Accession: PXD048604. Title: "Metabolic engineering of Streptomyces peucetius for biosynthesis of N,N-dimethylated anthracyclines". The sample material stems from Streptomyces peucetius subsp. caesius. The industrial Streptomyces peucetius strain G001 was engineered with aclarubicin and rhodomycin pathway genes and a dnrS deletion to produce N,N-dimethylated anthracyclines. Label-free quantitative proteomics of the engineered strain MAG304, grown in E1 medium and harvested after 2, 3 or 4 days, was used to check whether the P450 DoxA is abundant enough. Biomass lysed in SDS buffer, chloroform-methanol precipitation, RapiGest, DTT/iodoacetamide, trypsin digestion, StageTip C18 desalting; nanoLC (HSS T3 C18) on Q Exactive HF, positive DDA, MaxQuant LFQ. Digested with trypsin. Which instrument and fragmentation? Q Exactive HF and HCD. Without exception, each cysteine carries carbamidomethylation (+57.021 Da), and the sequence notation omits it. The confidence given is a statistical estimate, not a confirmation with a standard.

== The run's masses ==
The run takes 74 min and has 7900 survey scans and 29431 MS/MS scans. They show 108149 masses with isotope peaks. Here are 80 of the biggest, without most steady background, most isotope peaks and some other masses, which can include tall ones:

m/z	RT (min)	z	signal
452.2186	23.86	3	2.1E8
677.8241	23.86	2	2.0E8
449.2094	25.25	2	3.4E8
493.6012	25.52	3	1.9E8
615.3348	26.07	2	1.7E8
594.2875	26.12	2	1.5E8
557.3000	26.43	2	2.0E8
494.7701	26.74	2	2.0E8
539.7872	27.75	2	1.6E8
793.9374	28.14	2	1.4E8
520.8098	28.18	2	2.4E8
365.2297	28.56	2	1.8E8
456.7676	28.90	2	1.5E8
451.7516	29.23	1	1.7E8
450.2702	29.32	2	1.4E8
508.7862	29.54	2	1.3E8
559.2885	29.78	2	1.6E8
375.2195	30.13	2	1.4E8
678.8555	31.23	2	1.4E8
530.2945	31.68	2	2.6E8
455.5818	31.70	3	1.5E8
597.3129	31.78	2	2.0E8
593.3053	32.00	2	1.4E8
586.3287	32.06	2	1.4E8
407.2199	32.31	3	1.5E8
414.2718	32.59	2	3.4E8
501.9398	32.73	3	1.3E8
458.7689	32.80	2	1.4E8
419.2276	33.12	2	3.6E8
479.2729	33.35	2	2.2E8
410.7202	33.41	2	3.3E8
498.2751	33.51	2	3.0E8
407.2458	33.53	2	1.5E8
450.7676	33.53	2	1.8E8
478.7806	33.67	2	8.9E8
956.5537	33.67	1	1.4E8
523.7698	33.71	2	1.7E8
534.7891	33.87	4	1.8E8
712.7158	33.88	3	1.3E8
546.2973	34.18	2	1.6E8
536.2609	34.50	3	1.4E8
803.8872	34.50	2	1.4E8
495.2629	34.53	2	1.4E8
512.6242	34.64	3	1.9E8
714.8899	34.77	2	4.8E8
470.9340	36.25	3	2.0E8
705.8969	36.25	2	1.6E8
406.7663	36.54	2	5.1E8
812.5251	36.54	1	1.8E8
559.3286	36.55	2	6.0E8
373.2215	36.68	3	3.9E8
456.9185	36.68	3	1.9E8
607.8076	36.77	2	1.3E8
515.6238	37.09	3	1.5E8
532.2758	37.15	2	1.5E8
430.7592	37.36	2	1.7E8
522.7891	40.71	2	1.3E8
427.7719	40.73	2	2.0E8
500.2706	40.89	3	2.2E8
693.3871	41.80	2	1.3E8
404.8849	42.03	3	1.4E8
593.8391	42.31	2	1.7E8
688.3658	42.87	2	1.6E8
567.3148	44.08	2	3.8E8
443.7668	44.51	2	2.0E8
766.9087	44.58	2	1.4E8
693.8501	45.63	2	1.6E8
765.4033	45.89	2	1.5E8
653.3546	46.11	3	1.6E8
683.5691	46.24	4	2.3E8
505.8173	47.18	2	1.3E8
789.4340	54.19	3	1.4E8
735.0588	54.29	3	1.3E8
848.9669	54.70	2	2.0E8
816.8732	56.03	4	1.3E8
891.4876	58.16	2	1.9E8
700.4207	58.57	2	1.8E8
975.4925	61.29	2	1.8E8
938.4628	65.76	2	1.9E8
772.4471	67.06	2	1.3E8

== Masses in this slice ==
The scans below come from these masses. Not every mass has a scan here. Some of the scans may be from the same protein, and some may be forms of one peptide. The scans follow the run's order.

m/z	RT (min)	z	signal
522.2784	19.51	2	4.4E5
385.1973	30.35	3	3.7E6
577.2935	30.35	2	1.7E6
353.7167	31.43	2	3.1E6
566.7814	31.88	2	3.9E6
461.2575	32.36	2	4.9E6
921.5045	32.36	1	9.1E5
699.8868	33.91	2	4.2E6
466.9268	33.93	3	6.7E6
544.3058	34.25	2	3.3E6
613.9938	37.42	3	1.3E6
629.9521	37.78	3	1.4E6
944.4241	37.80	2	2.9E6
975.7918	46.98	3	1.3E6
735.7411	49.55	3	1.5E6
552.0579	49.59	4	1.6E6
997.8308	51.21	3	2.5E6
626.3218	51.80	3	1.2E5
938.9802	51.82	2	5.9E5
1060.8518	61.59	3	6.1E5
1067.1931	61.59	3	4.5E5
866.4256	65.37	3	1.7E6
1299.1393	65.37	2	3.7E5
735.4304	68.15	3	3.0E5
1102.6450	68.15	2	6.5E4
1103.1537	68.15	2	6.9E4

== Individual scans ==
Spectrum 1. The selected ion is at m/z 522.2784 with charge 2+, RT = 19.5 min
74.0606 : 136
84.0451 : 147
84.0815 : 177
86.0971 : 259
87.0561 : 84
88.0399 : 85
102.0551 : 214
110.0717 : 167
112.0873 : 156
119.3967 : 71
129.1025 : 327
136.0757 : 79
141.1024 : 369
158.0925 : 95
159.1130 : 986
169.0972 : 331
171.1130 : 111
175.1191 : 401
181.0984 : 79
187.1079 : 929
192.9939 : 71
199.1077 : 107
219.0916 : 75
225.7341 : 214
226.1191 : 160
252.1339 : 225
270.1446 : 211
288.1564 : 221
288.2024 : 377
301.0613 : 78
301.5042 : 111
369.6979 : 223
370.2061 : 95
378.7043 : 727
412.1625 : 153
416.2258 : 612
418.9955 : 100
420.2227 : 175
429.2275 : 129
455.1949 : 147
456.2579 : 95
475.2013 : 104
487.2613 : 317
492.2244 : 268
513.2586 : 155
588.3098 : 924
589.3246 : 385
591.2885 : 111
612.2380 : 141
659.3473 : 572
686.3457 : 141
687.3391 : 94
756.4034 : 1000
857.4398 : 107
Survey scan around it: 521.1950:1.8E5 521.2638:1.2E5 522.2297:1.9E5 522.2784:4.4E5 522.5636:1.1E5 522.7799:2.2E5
Fragment matches: 74.0606 is immonium T; 112.0873 is immonium R-NH3; 158.0925 is y1-NH3; 159.1130 is a2; 169.0972 is b2-H2O; 171.1130 is int TP-CO; 175.1191 is y1; 181.0984 is int TP-H2O; 187.1079 is b2; 199.1077 is int TP; 270.1446 is b3-H2O; 288.1564 is b3; 369.6979 is y8-H2O++; 378.7043 is y8++; 416.2258 is y4; 420.2227 is y9-H2O++; 429.2275 is y9++; 487.2613 is y5; 588.3098 is y6; 659.3473 is y7; 756.4034 is y8; 857.4398 is y9
Top hit: SVTPATAPSGR
Match probability: 99%

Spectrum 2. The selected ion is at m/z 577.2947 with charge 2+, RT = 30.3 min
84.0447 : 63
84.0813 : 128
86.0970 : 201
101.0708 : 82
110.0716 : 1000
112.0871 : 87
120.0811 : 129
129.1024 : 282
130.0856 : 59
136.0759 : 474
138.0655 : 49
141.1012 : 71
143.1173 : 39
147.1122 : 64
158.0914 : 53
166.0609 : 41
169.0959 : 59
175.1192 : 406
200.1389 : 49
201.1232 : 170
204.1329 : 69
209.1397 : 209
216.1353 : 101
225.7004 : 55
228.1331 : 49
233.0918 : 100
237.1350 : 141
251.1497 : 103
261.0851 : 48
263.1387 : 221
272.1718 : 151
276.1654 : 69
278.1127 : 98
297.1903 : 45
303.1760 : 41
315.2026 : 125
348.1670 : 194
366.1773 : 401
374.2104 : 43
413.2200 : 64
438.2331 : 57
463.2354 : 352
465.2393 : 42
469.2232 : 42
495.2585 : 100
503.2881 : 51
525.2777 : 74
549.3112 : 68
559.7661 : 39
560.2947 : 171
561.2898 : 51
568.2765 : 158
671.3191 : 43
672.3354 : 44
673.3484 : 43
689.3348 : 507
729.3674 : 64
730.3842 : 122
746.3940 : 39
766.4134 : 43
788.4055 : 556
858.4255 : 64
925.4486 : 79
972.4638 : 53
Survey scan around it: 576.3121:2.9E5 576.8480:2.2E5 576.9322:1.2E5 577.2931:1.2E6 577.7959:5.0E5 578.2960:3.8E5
Fragment matches: 84.0447 is immonium E-H2O; 86.0970 is immonium L/I; 110.0716 is immonium H; 112.0871 is immonium R-NH3; 120.0811 is immonium F; 158.0914 is y1-NH3; 175.1192 is y1; 201.1232 is a2; 209.1397 is int HV-CO; 237.1350 is int HV; 251.1497 is int LH; 276.1654 is y2; 348.1670 is b3-H2O; 366.1773 is b3; 413.2200 is y3; 463.2354 is y7++; 465.2393 is b4; 560.2947 is y4; 568.2765 is precursor-H2O++; 671.3191 is y5-H2O; 689.3348 is y5; 788.4055 is y6; 925.4486 is y7
Top hit: DLHVEFHTR
Match probability: 99%

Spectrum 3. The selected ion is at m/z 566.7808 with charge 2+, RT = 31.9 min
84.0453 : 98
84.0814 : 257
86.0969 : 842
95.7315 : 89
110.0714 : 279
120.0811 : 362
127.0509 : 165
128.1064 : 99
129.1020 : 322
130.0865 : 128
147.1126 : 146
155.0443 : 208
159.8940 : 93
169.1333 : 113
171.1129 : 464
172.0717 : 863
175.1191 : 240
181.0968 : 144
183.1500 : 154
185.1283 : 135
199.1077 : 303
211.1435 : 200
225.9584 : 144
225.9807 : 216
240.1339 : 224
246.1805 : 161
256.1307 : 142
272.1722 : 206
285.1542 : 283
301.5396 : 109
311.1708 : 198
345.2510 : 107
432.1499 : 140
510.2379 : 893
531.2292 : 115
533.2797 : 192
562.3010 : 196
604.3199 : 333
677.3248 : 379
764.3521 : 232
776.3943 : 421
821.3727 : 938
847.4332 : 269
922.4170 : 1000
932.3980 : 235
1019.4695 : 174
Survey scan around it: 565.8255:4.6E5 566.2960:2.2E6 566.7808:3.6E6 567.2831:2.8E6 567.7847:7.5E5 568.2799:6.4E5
Fragment matches: 86.0969 is immonium L/I; 120.0811 is immonium F; 171.1129 is int PT-CO; 175.1191 is y1; 181.0968 is int PT-H2O; 183.1500 is a2; 199.1077 is int PT; 211.1435 is b2; 256.1307 is int PTG; 272.1722 is y2; 510.2379 is y9++; 533.2797 is y4; 604.3199 is y5; 764.3521 is y6; 821.3727 is y7; 922.4170 is y8; 1019.4695 is y9
Top hit: IPTGCAFNPR
Match probability: 99%
Probably co-isolated: GNLAVDGCVVK (2+), giving 147.1126 is y1; 172.0717 is b2; 246.1805 is y2; 285.1542 is b3; 345.2510 is y3; 562.3010 is y5; 677.3248 is y6; 776.3943 is y7; 847.4332 is y8

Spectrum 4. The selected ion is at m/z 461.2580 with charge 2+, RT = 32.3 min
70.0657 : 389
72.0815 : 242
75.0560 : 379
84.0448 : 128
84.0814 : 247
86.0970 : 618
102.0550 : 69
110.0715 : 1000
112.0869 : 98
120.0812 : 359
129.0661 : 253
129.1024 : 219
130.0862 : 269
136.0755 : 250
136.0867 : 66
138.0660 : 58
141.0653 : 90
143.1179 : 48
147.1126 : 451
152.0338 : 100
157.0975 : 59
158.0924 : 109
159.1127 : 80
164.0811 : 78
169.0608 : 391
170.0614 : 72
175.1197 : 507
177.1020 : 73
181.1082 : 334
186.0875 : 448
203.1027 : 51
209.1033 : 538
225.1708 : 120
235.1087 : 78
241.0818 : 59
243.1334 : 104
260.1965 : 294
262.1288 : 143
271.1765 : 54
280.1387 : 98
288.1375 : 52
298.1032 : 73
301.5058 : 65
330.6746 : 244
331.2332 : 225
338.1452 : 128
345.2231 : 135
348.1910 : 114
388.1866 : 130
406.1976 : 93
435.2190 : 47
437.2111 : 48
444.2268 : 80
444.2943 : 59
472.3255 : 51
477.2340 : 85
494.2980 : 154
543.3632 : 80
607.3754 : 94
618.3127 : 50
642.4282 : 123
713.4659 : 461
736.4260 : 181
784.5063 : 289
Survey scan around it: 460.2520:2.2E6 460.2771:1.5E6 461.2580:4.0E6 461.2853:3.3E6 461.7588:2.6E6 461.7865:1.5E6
Fragment matches: 84.0448 is immonium E-H2O; 84.0814 is immonium K-NH3; 86.0970 is immonium L/I; 102.0550 is immonium E; 129.1024 is y1-H2O; 130.0862 is y1-NH3; 136.0755 is immonium Y; 147.1126 is y1; 158.0924 is a2; 169.0608 is b2-NH3; 186.0875 is b2; 260.1965 is y2; 298.1032 is b3-NH3; 331.2332 is y3; 348.1910 is int LYA; 388.1866 is int ELY-H2O; 406.1976 is int ELY; 477.2340 is int ELYA; 494.2980 is y4; 607.3754 is y5; 736.4260 is y6
Top hit: GQELYAIK
Match probability: 99%

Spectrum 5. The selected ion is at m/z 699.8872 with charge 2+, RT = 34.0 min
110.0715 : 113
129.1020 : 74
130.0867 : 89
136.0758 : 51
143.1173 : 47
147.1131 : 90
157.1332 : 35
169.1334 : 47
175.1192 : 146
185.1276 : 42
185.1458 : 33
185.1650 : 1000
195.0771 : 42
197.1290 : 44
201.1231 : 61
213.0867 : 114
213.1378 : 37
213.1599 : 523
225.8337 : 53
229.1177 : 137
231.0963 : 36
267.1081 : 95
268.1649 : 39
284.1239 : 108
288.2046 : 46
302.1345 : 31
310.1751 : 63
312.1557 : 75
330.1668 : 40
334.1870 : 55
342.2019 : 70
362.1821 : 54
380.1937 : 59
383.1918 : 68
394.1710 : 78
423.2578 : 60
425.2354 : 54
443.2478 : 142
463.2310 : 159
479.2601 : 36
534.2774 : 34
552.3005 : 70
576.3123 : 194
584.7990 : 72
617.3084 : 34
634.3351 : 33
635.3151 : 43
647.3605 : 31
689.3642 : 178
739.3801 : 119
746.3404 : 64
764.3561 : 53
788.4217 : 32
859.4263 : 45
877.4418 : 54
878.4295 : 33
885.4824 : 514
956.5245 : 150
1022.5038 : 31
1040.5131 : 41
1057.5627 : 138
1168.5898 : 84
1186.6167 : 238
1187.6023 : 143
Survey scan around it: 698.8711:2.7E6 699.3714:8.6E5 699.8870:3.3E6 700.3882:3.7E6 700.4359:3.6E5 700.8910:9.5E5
Fragment matches: 110.0715 is immonium H; 129.1020 is y1-H2O; 130.0867 is y1-NH3; 136.0758 is immonium Y; 147.1131 is y1; 169.1334 is int PV-CO; 185.1650 is a2; 197.1290 is int PV; 201.1231 is int VE-CO; 213.0867 is int ET-H2O; 213.1599 is b2; 229.1177 is int VE; 231.0963 is int ET; 267.1081 is int HE; 268.1649 is int APV; 284.1239 is int ETA-H2O; 302.1345 is int ETA; 310.1751 is y2; 312.1557 is int VET-H2O; 330.1668 is int VET; 334.1870 is int PVH; 342.2019 is b3; 362.1821 is int HEL-H2O; 380.1937 is int HEL; 423.2578 is y3; 425.2354 is b4-H2O; 443.2478 is b4; 463.2310 is int PVHE; 479.2601 is int VHEL; 552.3005 is y4; 576.3123 is int PVHEL; 584.7990 is y10-H2O++; 634.3351 is y11-H2O++; 689.3642 is y5; 739.3801 is int PVHELY; 788.4217 is y6; 885.4824 is y7; 956.5245 is y8; 1057.5627 is y9; 1168.5898 is y10-H2O; 1186.6167 is y10
Top hit: IVETAPVHELYK
Match probability: 99%

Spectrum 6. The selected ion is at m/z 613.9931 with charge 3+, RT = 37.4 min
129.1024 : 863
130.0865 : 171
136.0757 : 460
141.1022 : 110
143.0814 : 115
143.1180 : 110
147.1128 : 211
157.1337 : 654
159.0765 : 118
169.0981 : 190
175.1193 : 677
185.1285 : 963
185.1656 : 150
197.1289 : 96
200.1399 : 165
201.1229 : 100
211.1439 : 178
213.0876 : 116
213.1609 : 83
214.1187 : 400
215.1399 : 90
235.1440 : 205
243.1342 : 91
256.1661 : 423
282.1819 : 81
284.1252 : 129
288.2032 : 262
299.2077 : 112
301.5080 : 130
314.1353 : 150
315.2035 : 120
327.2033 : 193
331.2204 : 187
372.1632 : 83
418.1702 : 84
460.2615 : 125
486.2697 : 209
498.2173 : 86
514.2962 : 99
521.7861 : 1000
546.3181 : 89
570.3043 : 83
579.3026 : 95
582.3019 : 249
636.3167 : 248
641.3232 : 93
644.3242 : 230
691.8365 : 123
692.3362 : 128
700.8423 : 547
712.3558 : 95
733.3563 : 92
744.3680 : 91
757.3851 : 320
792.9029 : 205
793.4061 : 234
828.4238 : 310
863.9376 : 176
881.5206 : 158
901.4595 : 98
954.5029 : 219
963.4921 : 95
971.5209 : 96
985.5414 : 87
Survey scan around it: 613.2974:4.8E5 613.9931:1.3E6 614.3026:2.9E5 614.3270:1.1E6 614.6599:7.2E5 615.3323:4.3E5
Fragment matches: 141.1022 is int AP-CO; 143.0814 is int AA; 157.1337 is a2; 169.0981 is int AP; 175.1193 is y1; 185.1285 is b2; 197.1289 is int LT-H2O; 211.1439 is int PL; 214.1187 is int AAA; 215.1399 is int LT; 243.1342 is int LE; 256.1661 is b3; 282.1819 is int APL; 284.1252 is int DAP; 299.2077 is a4; 327.2033 is b4; 331.2204 is y2; 460.2615 is y3; 486.2697 is y8++; 521.7861 is y9++; 579.3026 is y10++; 636.3167 is y11++; 691.8365 is y12-H2O++; 692.3362 is y12-NH3++; 700.8423 is y12++; 744.3680 is y6-NH3; 757.3851 is y13++; 792.9029 is y14++; 793.4061 is y14++ M+1; 828.4238 is y15++; 863.9376 is y16++; 954.5029 is y8-NH3; 971.5209 is y8
Top hit: LAAALENDAPLTAEERR
Match probability: 99%

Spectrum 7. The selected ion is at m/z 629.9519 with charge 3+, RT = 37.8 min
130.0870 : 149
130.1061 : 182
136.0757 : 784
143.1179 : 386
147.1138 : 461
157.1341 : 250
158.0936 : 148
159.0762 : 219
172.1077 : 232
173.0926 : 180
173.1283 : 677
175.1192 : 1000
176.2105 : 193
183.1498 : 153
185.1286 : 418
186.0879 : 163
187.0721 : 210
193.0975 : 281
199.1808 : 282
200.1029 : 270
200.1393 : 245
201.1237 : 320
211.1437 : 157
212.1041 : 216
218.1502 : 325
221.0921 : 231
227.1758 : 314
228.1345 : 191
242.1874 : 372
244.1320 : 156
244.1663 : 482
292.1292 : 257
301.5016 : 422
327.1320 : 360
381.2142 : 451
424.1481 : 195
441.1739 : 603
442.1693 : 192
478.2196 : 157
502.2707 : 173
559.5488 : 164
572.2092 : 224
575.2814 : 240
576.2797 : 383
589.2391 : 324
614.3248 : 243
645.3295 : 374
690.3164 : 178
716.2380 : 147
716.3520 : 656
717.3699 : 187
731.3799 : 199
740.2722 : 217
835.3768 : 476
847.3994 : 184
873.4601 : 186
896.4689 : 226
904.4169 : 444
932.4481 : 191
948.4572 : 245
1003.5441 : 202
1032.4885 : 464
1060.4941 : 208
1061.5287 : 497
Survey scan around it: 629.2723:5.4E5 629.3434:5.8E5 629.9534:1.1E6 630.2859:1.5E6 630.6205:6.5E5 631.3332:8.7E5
Fragment matches: 130.0870 is y1-NH3; 136.0757 is immonium Y; 147.1138 is y1; 186.0879 is int GAG; 200.1393 is y2-H2O; 201.1237 is y2-NH3; 218.1502 is y2; 327.1320 is int PND; 381.2142 is y3; 441.1739 is int PNDN; 645.3295 is y5; 716.3520 is y6; 847.3994 is y7; 904.4169 is y8; 1032.4885 is y10
Top hit: GVPNDNMQGAGMATYYAK
Match probability: 90%

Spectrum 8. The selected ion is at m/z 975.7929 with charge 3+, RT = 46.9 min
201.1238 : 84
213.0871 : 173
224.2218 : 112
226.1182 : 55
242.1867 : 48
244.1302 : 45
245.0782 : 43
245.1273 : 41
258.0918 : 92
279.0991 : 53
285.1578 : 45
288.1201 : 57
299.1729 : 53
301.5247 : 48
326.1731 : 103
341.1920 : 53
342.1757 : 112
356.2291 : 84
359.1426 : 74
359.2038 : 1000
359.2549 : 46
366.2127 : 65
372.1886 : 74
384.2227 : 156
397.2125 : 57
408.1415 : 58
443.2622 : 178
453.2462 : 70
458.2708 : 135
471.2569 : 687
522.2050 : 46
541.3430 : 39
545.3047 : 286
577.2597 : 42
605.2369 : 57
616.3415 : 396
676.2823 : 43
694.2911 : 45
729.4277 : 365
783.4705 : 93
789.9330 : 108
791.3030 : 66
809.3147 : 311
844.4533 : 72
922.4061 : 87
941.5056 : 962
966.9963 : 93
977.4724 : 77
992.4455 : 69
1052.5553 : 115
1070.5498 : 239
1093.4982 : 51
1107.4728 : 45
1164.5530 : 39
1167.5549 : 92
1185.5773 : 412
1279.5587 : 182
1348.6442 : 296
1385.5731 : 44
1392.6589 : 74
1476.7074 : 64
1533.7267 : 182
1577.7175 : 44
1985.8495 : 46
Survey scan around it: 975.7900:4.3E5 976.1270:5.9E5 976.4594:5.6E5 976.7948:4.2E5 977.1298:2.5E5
Fragment matches: 213.0871 is int PD; 226.1182 is b2-H2O; 244.1302 is b2; 245.0782 is int DE; 245.1273 is y2-NH3; 258.0918 is int PC; 279.0991 is int YD; 288.1201 is int TAD; 299.1729 is int IGQ; 326.1731 is int PDI; 341.1920 is y3-H2O; 342.1757 is y3-NH3; 356.2291 is int KGAV; 359.2038 is y3; 372.1886 is b4; 408.1415 is int YDE; 443.2622 is a5; 453.2462 is b5-H2O; 458.2708 is y4; 471.2569 is b5; 522.2050 is int PCTY; 545.3047 is y5; 616.3415 is y6; 694.2911 is int PCTYTA; 729.4277 is y7; 844.4533 is y8; 941.5056 is y9; 992.4455 is b9; 1070.5498 is y10; 1093.4982 is b10; 1167.5549 is y11-H2O; 1185.5773 is y11; 1279.5587 is b12; 1348.6442 is y12; 1392.6589 is b13; 1476.7074 is y13; 1533.7267 is y14; 1577.7175 is b15
Top hit: DKGAVPCTYTADIGQYDEPDIASVPSR
Match probability: 99%

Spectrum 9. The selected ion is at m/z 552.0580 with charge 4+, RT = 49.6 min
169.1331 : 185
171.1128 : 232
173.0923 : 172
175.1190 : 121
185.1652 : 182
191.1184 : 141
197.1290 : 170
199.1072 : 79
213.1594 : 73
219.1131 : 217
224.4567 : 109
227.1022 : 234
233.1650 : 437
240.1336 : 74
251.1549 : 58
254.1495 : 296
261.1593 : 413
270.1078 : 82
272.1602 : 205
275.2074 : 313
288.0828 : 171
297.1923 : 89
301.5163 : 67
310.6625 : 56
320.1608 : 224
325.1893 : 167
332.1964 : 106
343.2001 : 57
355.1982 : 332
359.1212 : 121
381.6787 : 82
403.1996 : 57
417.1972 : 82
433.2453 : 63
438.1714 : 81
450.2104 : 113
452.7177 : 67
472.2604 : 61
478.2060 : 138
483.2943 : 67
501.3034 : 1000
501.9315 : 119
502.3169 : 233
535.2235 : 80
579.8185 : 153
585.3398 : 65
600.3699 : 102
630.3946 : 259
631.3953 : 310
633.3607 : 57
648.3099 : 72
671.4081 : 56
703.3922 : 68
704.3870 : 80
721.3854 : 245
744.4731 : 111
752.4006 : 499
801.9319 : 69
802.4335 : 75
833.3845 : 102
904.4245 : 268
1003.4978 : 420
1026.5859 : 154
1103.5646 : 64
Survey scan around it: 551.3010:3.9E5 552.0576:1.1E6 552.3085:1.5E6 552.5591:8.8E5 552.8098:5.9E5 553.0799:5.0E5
Fragment matches: 171.1128 is b2; 251.1549 is y4++; 254.1495 is b3-H2O; 270.1078 is int PGD; 272.1602 is b3; 275.2074 is y2; 320.1608 is int TAF; 325.1893 is b4-H2O; 332.1964 is int AFL; 343.2001 is b4; 355.1982 is int PEK; 433.2453 is int ITAF; 478.2060 is int PGDAH; 483.2943 is y4-H2O; 501.3034 is y4; 501.9315 is y15+++; 535.2235 is int PGDAHG; 585.3398 is b6-H2O; 600.3699 is y5; 671.4081 is y6; 752.4006 is y15++; 801.9319 is y16++; 802.4335 is y16++ M+1; 1026.5859 is y10
Top hit: GITAFLVPGDAHGLNAAVPEKK
Match probability: 90%

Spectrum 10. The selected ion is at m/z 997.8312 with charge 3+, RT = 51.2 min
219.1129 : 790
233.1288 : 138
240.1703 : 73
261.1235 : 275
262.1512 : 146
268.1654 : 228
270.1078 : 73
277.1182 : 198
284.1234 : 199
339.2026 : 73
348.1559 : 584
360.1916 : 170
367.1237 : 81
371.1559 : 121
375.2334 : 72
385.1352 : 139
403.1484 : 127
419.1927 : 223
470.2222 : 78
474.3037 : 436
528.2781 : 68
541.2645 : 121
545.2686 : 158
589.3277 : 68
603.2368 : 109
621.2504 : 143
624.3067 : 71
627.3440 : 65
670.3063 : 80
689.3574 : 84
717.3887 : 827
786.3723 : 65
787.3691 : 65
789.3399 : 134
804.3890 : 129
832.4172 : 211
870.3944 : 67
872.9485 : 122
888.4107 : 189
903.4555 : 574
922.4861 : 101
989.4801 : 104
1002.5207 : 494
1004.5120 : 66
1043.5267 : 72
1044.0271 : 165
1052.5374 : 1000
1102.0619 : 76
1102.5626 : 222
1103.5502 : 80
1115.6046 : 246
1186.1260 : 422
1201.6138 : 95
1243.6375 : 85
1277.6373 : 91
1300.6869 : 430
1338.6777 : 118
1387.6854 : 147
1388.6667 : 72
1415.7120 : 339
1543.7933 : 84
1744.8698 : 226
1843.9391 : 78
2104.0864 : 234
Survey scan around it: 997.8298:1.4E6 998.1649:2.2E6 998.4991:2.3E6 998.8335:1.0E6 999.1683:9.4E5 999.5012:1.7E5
Fragment matches: 219.1129 is b2; 233.1288 is int PY-CO; 261.1235 is int PY; 262.1512 is y2; 268.1654 is int PAV; 277.1182 is int FE; 284.1234 is int DPA; 348.1559 is b3; 360.1916 is int VPY; 371.1559 is int ASDP; 375.2334 is y3; 403.1484 is int EASD; 419.1927 is b4; 474.3037 is y4; 528.2781 is int PAVPY; 589.3277 is y5; 603.2368 is b6-H2O; 621.2504 is b6; 689.3574 is int PYVSNK; 717.3887 is y7; 789.3399 is b8; 832.4172 is y8; 870.3944 is b9-H2O; 872.9485 is y17++; 888.4107 is b9; 903.4555 is y9; 922.4861 is y18++; 1002.5207 is y10; 1043.5267 is y20-H2O++; 1044.0271 is y20-NH3++; 1052.5374 is y20++; 1102.0619 is y21++; 1115.6046 is y11; 1186.1260 is y23++; 1243.6375 is y24++; 1300.6869 is y13; 1415.7120 is y14; 1543.7933 is y15; 1744.8698 is y17; 1843.9391 is y18; 2104.0864 is y20
Top hit: AFEASDPAVPYVSNKDGQIVADGADVISR
Match probability: 99%

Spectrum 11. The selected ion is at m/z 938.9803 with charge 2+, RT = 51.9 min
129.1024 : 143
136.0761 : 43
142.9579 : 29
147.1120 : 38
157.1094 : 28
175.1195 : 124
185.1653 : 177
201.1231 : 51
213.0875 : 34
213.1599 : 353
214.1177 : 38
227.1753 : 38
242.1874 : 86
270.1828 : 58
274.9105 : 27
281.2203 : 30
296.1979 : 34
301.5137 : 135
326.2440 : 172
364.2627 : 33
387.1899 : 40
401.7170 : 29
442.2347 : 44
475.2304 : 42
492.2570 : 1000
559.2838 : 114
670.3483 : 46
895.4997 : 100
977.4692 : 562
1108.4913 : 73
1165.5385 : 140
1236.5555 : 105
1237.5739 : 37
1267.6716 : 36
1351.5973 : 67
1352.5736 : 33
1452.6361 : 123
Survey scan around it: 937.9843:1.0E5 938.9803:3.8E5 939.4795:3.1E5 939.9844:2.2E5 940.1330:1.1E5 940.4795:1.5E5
Fragment matches: 136.0761 is immonium Y; 157.1094 is y1-H2O; 175.1195 is y1; 185.1653 is a2; 201.1231 is int VT; 213.0875 is int DP; 213.1599 is b2; 227.1753 is int LL; 326.2440 is b3; 387.1899 is int VTDA; 475.2304 is y4-NH3; 492.2570 is y4; 977.4692 is y9; 1165.5385 is y11; 1236.5555 is y12; 1351.5973 is y13; 1452.6361 is y14
Top hit: VLLVTDAGMPSVSDPGYR
Match probability: 99%

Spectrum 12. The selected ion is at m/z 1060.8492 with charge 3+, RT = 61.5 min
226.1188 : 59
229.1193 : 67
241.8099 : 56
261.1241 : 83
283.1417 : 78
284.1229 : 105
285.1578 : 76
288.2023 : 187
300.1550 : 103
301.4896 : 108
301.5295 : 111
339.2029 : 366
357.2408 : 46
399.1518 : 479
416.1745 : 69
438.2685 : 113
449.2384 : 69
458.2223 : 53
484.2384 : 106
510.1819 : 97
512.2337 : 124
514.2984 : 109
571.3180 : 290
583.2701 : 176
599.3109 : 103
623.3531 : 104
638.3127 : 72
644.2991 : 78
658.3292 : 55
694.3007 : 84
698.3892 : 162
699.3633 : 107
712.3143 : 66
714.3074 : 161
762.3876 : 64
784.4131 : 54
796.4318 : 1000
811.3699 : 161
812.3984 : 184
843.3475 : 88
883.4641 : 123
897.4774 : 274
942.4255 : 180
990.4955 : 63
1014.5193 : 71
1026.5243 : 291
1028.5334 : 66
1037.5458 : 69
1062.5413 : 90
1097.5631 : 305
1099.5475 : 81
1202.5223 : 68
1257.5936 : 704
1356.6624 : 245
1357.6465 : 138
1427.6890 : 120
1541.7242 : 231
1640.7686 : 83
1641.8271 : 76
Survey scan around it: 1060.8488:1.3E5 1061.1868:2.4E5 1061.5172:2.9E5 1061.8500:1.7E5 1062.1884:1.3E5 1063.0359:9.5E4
Fragment matches: 226.1188 is int PQ; 229.1193 is b2; 261.1241 is int PY; 283.1417 is int PQG; 284.1229 is int PDA; 285.1578 is int VNA; 288.2023 is y2; 300.1550 is int ADL; 339.2029 is int PLQ; 399.1518 is int PDAD; 438.2685 is int PLQV; 449.2384 is y8++; 484.2384 is a5; 512.2337 is b5; 514.2984 is y4; 571.3180 is y5; 583.2701 is int PDADLA; 623.3531 is int PLQVNA; 698.3892 is int PYPLQV; 796.4318 is y7; 811.3699 is b8; 812.3984 is y15-NH3++; 897.4774 is y8; 942.4255 is b9; 1026.5243 is y9; 1062.5413 is y19-H2O++; 1097.5631 is y10; 1202.5223 is b11; 1257.5936 is y11; 1356.6624 is y12; 1427.6890 is y13; 1541.7242 is y14
Top hit: VEPDADLAMPYPLQVNAVCAETPQGPELR
Match probability: 99%

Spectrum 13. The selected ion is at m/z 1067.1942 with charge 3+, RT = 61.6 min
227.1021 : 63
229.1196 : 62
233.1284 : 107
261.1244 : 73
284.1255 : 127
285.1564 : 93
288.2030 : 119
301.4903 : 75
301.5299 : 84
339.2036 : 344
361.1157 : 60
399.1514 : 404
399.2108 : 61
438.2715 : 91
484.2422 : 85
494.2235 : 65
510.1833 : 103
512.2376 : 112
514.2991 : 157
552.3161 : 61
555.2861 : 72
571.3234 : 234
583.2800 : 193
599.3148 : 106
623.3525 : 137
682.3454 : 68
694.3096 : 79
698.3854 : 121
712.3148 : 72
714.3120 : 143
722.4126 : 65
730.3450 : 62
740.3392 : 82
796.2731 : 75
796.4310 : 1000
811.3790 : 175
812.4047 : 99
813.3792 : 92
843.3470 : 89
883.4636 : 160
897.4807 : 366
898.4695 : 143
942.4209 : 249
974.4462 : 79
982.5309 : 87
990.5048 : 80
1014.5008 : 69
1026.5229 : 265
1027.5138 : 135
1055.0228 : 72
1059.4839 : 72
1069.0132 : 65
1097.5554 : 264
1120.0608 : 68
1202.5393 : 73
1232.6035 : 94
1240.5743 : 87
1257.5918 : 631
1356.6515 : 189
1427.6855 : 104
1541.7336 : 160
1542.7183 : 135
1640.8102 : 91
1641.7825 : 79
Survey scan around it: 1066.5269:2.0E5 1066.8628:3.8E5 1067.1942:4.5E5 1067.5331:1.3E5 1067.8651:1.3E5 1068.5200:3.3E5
Fragment matches: 227.1021 is int EP; 229.1196 is b2; 233.1284 is int PY-CO; 261.1244 is int PY; 284.1255 is int PDA; 285.1564 is int VNA; 288.2030 is y2; 339.2036 is int PLQ; 361.1157 is int CAE; 399.1514 is int PDAD; 438.2715 is int PLQV; 484.2422 is a5; 494.2235 is b5-H2O; 512.2376 is b5; 514.2991 is y4; 552.3161 is int PLQVN; 571.3234 is y5; 599.3148 is int PYPLQ; 623.3525 is int PLQVNA; 682.3454 is y6-NH3; 698.3854 is int PYPLQV; 740.3392 is b7; 796.4310 is y7; 811.3790 is b8; 812.4047 is y15-NH3++; 897.4807 is y8; 1026.5229 is y9; 1097.5554 is y10; 1120.0608 is y20++; 1240.5743 is y11-NH3; 1257.5918 is y11; 1356.6515 is y12; 1427.6855 is y13; 1541.7336 is y14; 1640.8102 is y15
Top hit: VEPDADLAM[+15.9949]PYPLQVNAVCAETPQGPELR with an M+3 precursor
Match probability: 85%
Next best: something else 15%

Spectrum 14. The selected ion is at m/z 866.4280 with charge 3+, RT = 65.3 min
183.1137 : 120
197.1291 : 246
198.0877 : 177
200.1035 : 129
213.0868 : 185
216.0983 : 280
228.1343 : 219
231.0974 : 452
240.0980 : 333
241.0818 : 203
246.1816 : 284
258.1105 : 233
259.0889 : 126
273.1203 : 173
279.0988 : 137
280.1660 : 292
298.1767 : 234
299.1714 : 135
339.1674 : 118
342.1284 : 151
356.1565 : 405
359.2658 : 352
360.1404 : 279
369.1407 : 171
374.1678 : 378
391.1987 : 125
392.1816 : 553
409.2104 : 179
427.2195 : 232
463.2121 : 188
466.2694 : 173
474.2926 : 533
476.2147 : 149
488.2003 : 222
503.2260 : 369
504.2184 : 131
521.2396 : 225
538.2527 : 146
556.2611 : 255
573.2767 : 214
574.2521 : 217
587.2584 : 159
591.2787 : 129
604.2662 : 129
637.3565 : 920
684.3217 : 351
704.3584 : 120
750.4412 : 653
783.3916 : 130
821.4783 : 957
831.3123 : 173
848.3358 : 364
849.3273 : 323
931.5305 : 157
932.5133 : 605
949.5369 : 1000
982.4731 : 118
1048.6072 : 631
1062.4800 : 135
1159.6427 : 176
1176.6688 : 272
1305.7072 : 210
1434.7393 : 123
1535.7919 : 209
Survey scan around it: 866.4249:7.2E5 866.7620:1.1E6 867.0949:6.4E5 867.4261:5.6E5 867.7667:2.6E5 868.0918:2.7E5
Fragment matches: 197.1291 is int PV; 198.0877 is int NT-H2O; 200.1035 is int QA; 213.0868 is int TE-H2O; 216.0983 is int NT; 228.1343 is int QV; 231.0974 is int TE; 240.0980 is int EQ-H2O; 246.1816 is y2; 258.1105 is int EQ; 273.1203 is b3; 279.0988 is int YD; 280.1660 is int PVT-H2O; 298.1767 is int PVT; 299.1714 is int VQA; 342.1284 is int DEP; 356.1565 is b4-H2O; 359.2658 is y3; 360.1404 is int TEE; 374.1678 is b4; 392.1816 is int IYD; 427.2195 is int EPVT; 466.2694 is y8-H2O++; 474.2926 is y4; 488.2003 is int TEEQ; 503.2260 is b5-H2O; 521.2396 is b5; 556.2611 is int PVTEE; 637.3565 is y5; 684.3217 is int PVTEEQ; 750.4412 is y6; 821.4783 is y7; 848.3358 is b8-H2O; 849.3273 is b8-NH3; 931.5305 is y8-H2O; 932.5133 is y8-NH3; 949.5369 is y8; 1048.6072 is y9; 1062.4800 is b10; 1159.6427 is y10-NH3; 1176.6688 is y10; 1305.7072 is y11; 1434.7393 is y12; 1535.7919 is y13
Top hit: SANTFTDEPVTEEQVQAIYDLVK
Match probability: 99%

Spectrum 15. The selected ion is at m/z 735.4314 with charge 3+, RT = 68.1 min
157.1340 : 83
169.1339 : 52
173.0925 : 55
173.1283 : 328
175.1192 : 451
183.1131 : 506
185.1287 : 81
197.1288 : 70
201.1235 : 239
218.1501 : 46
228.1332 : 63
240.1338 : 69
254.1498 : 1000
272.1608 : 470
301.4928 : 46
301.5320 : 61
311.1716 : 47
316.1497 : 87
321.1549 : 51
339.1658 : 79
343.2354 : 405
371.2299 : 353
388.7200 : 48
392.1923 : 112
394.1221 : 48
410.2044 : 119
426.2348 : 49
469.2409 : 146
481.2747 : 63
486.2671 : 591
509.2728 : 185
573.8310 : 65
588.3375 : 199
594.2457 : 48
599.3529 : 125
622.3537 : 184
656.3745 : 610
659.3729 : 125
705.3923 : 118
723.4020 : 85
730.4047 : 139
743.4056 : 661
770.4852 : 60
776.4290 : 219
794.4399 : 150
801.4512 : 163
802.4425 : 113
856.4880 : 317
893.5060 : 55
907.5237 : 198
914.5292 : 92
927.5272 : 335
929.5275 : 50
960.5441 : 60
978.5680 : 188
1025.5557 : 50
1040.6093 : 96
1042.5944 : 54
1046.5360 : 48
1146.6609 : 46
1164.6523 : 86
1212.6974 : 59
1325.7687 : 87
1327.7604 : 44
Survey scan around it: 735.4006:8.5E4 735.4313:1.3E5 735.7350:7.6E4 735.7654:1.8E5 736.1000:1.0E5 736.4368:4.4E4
Fragment matches: 157.1340 is int AL-CO; 169.1339 is int VP-CO; 173.0925 is int TA; 173.1283 is a2; 175.1192 is y1; 183.1131 is b2-H2O; 185.1287 is int AL; 197.1288 is int VP; 201.1235 is b2; 254.1498 is b3-H2O; 272.1608 is b3; 339.1658 is int PGPS; 343.2354 is a4; 371.2299 is b4; 410.2044 is int PGPSA; 469.2409 is y4-NH3; 486.2671 is y4; 509.2728 is int PGPSAV; 599.3529 is y5; 622.3537 is b7; 656.3745 is y6; 743.4056 is y7; 856.4880 is y8; 927.5272 is y9; 1040.6093 is y10; 1146.6609 is b13-H2O; 1164.6523 is b13; 1212.6974 is y12; 1325.7687 is y13
Top hit: VTAVPGPSAVLTALALSGLPVDR
Match probability: 99%

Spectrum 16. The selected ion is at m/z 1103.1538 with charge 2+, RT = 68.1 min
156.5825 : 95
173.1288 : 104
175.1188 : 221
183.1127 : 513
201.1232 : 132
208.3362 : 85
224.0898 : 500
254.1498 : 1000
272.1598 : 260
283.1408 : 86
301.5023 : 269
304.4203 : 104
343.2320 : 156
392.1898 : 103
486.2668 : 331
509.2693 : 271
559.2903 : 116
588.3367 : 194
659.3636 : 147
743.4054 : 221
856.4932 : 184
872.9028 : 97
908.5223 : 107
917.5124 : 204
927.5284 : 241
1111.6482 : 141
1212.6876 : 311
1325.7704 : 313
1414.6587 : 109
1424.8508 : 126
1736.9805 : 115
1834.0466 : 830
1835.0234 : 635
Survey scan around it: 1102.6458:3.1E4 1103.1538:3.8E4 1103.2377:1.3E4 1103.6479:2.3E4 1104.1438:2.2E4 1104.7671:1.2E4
Fragment matches: 173.1288 is a2; 175.1188 is y1; 183.1127 is b2-H2O; 201.1232 is b2; 254.1498 is b3-H2O; 272.1598 is b3; 486.2668 is y4; 509.2693 is int PGPSAV; 743.4054 is y7; 856.4932 is y8; 908.5223 is y19-H2O++; 917.5124 is y19++; 927.5284 is y9; 1111.6482 is y11; 1212.6876 is y12; 1325.7704 is y13; 1424.8508 is y14; 1736.9805 is y18; 1834.0466 is y19
Top hit: VTAVPGPSAVLTALALSGLPVDR with an M+1 precursor
Match probability: 90%

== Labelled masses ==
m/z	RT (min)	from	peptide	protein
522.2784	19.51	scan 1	SVTPATAPSGR	-
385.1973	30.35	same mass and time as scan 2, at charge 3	DLHVEFHTR	ABC transporter ATP-binding protein (A0ABY6IB22)
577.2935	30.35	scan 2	DLHVEFHTR	ABC transporter ATP-binding protein (A0ABY6IB22)
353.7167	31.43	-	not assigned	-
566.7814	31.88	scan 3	IPTGCAFNPR	ABC transporter ATP-binding protein (A0ABY6IB22)
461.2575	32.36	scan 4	GQELYAIK	ABC transporter ATP-binding protein (A0ABY6IB22)
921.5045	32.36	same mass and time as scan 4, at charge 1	GQELYAIK	ABC transporter ATP-binding protein (A0ABY6IB22)
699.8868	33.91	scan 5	IVETAPVHELYK	ABC transporter ATP-binding protein (A0ABY6IB22)
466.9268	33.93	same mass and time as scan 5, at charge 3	IVETAPVHELYK	ABC transporter ATP-binding protein (A0ABY6IB22)
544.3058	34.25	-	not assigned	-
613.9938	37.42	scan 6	LAAALENDAPLTAEERR	-
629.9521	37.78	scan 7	GVPNDNMQGAGMATYYAK	-
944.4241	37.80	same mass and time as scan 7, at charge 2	GVPNDNMQGAGMATYYAK	-
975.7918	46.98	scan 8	DKGAVPCTYTADIGQYDEPDIASVPSR	-
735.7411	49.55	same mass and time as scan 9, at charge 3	GITAFLVPGDAHGLNAAVPEKK	-
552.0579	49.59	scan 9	GITAFLVPGDAHGLNAAVPEKK	-
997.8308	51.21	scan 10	AFEASDPAVPYVSNKDGQIVADGADVISR	-
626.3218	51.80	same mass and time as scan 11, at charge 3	VLLVTDAGMPSVSDPGYR	rsmI
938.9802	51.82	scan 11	VLLVTDAGMPSVSDPGYR	rsmI
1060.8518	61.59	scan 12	VEPDADLAMPYPLQVNAVCAETPQGPELR	-
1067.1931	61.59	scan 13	VEPDADLAM[+15.9949]PYPLQVNAVCAETPQGPELR with an M+3 precursor	-
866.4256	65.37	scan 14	SANTFTDEPVTEEQVQAIYDLVK	-
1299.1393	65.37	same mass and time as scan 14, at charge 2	SANTFTDEPVTEEQVQAIYDLVK	-
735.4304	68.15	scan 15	VTAVPGPSAVLTALALSGLPVDR	rsmI
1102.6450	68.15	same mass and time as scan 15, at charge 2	VTAVPGPSAVLTALALSGLPVDR	rsmI
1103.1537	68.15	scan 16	VTAVPGPSAVLTALALSGLPVDR with an M+1 precursor	rsmI

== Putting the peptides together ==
- Scans 2, 3, 4 and 5: 4 peptides of ABC transporter ATP-binding protein (OGH68_23885, A0ABY6IB22). These scans cover residues 28-36, 253-264, 285-292 and 301-310 of its 352 residues.
- Scans 11, 15 and 16: 2 peptides of Ribosomal RNA small subunit methyltransferase I (rsmI, A0ABY6I9D1). These scans cover residues 83-100 and 112-134 of its 295 residues.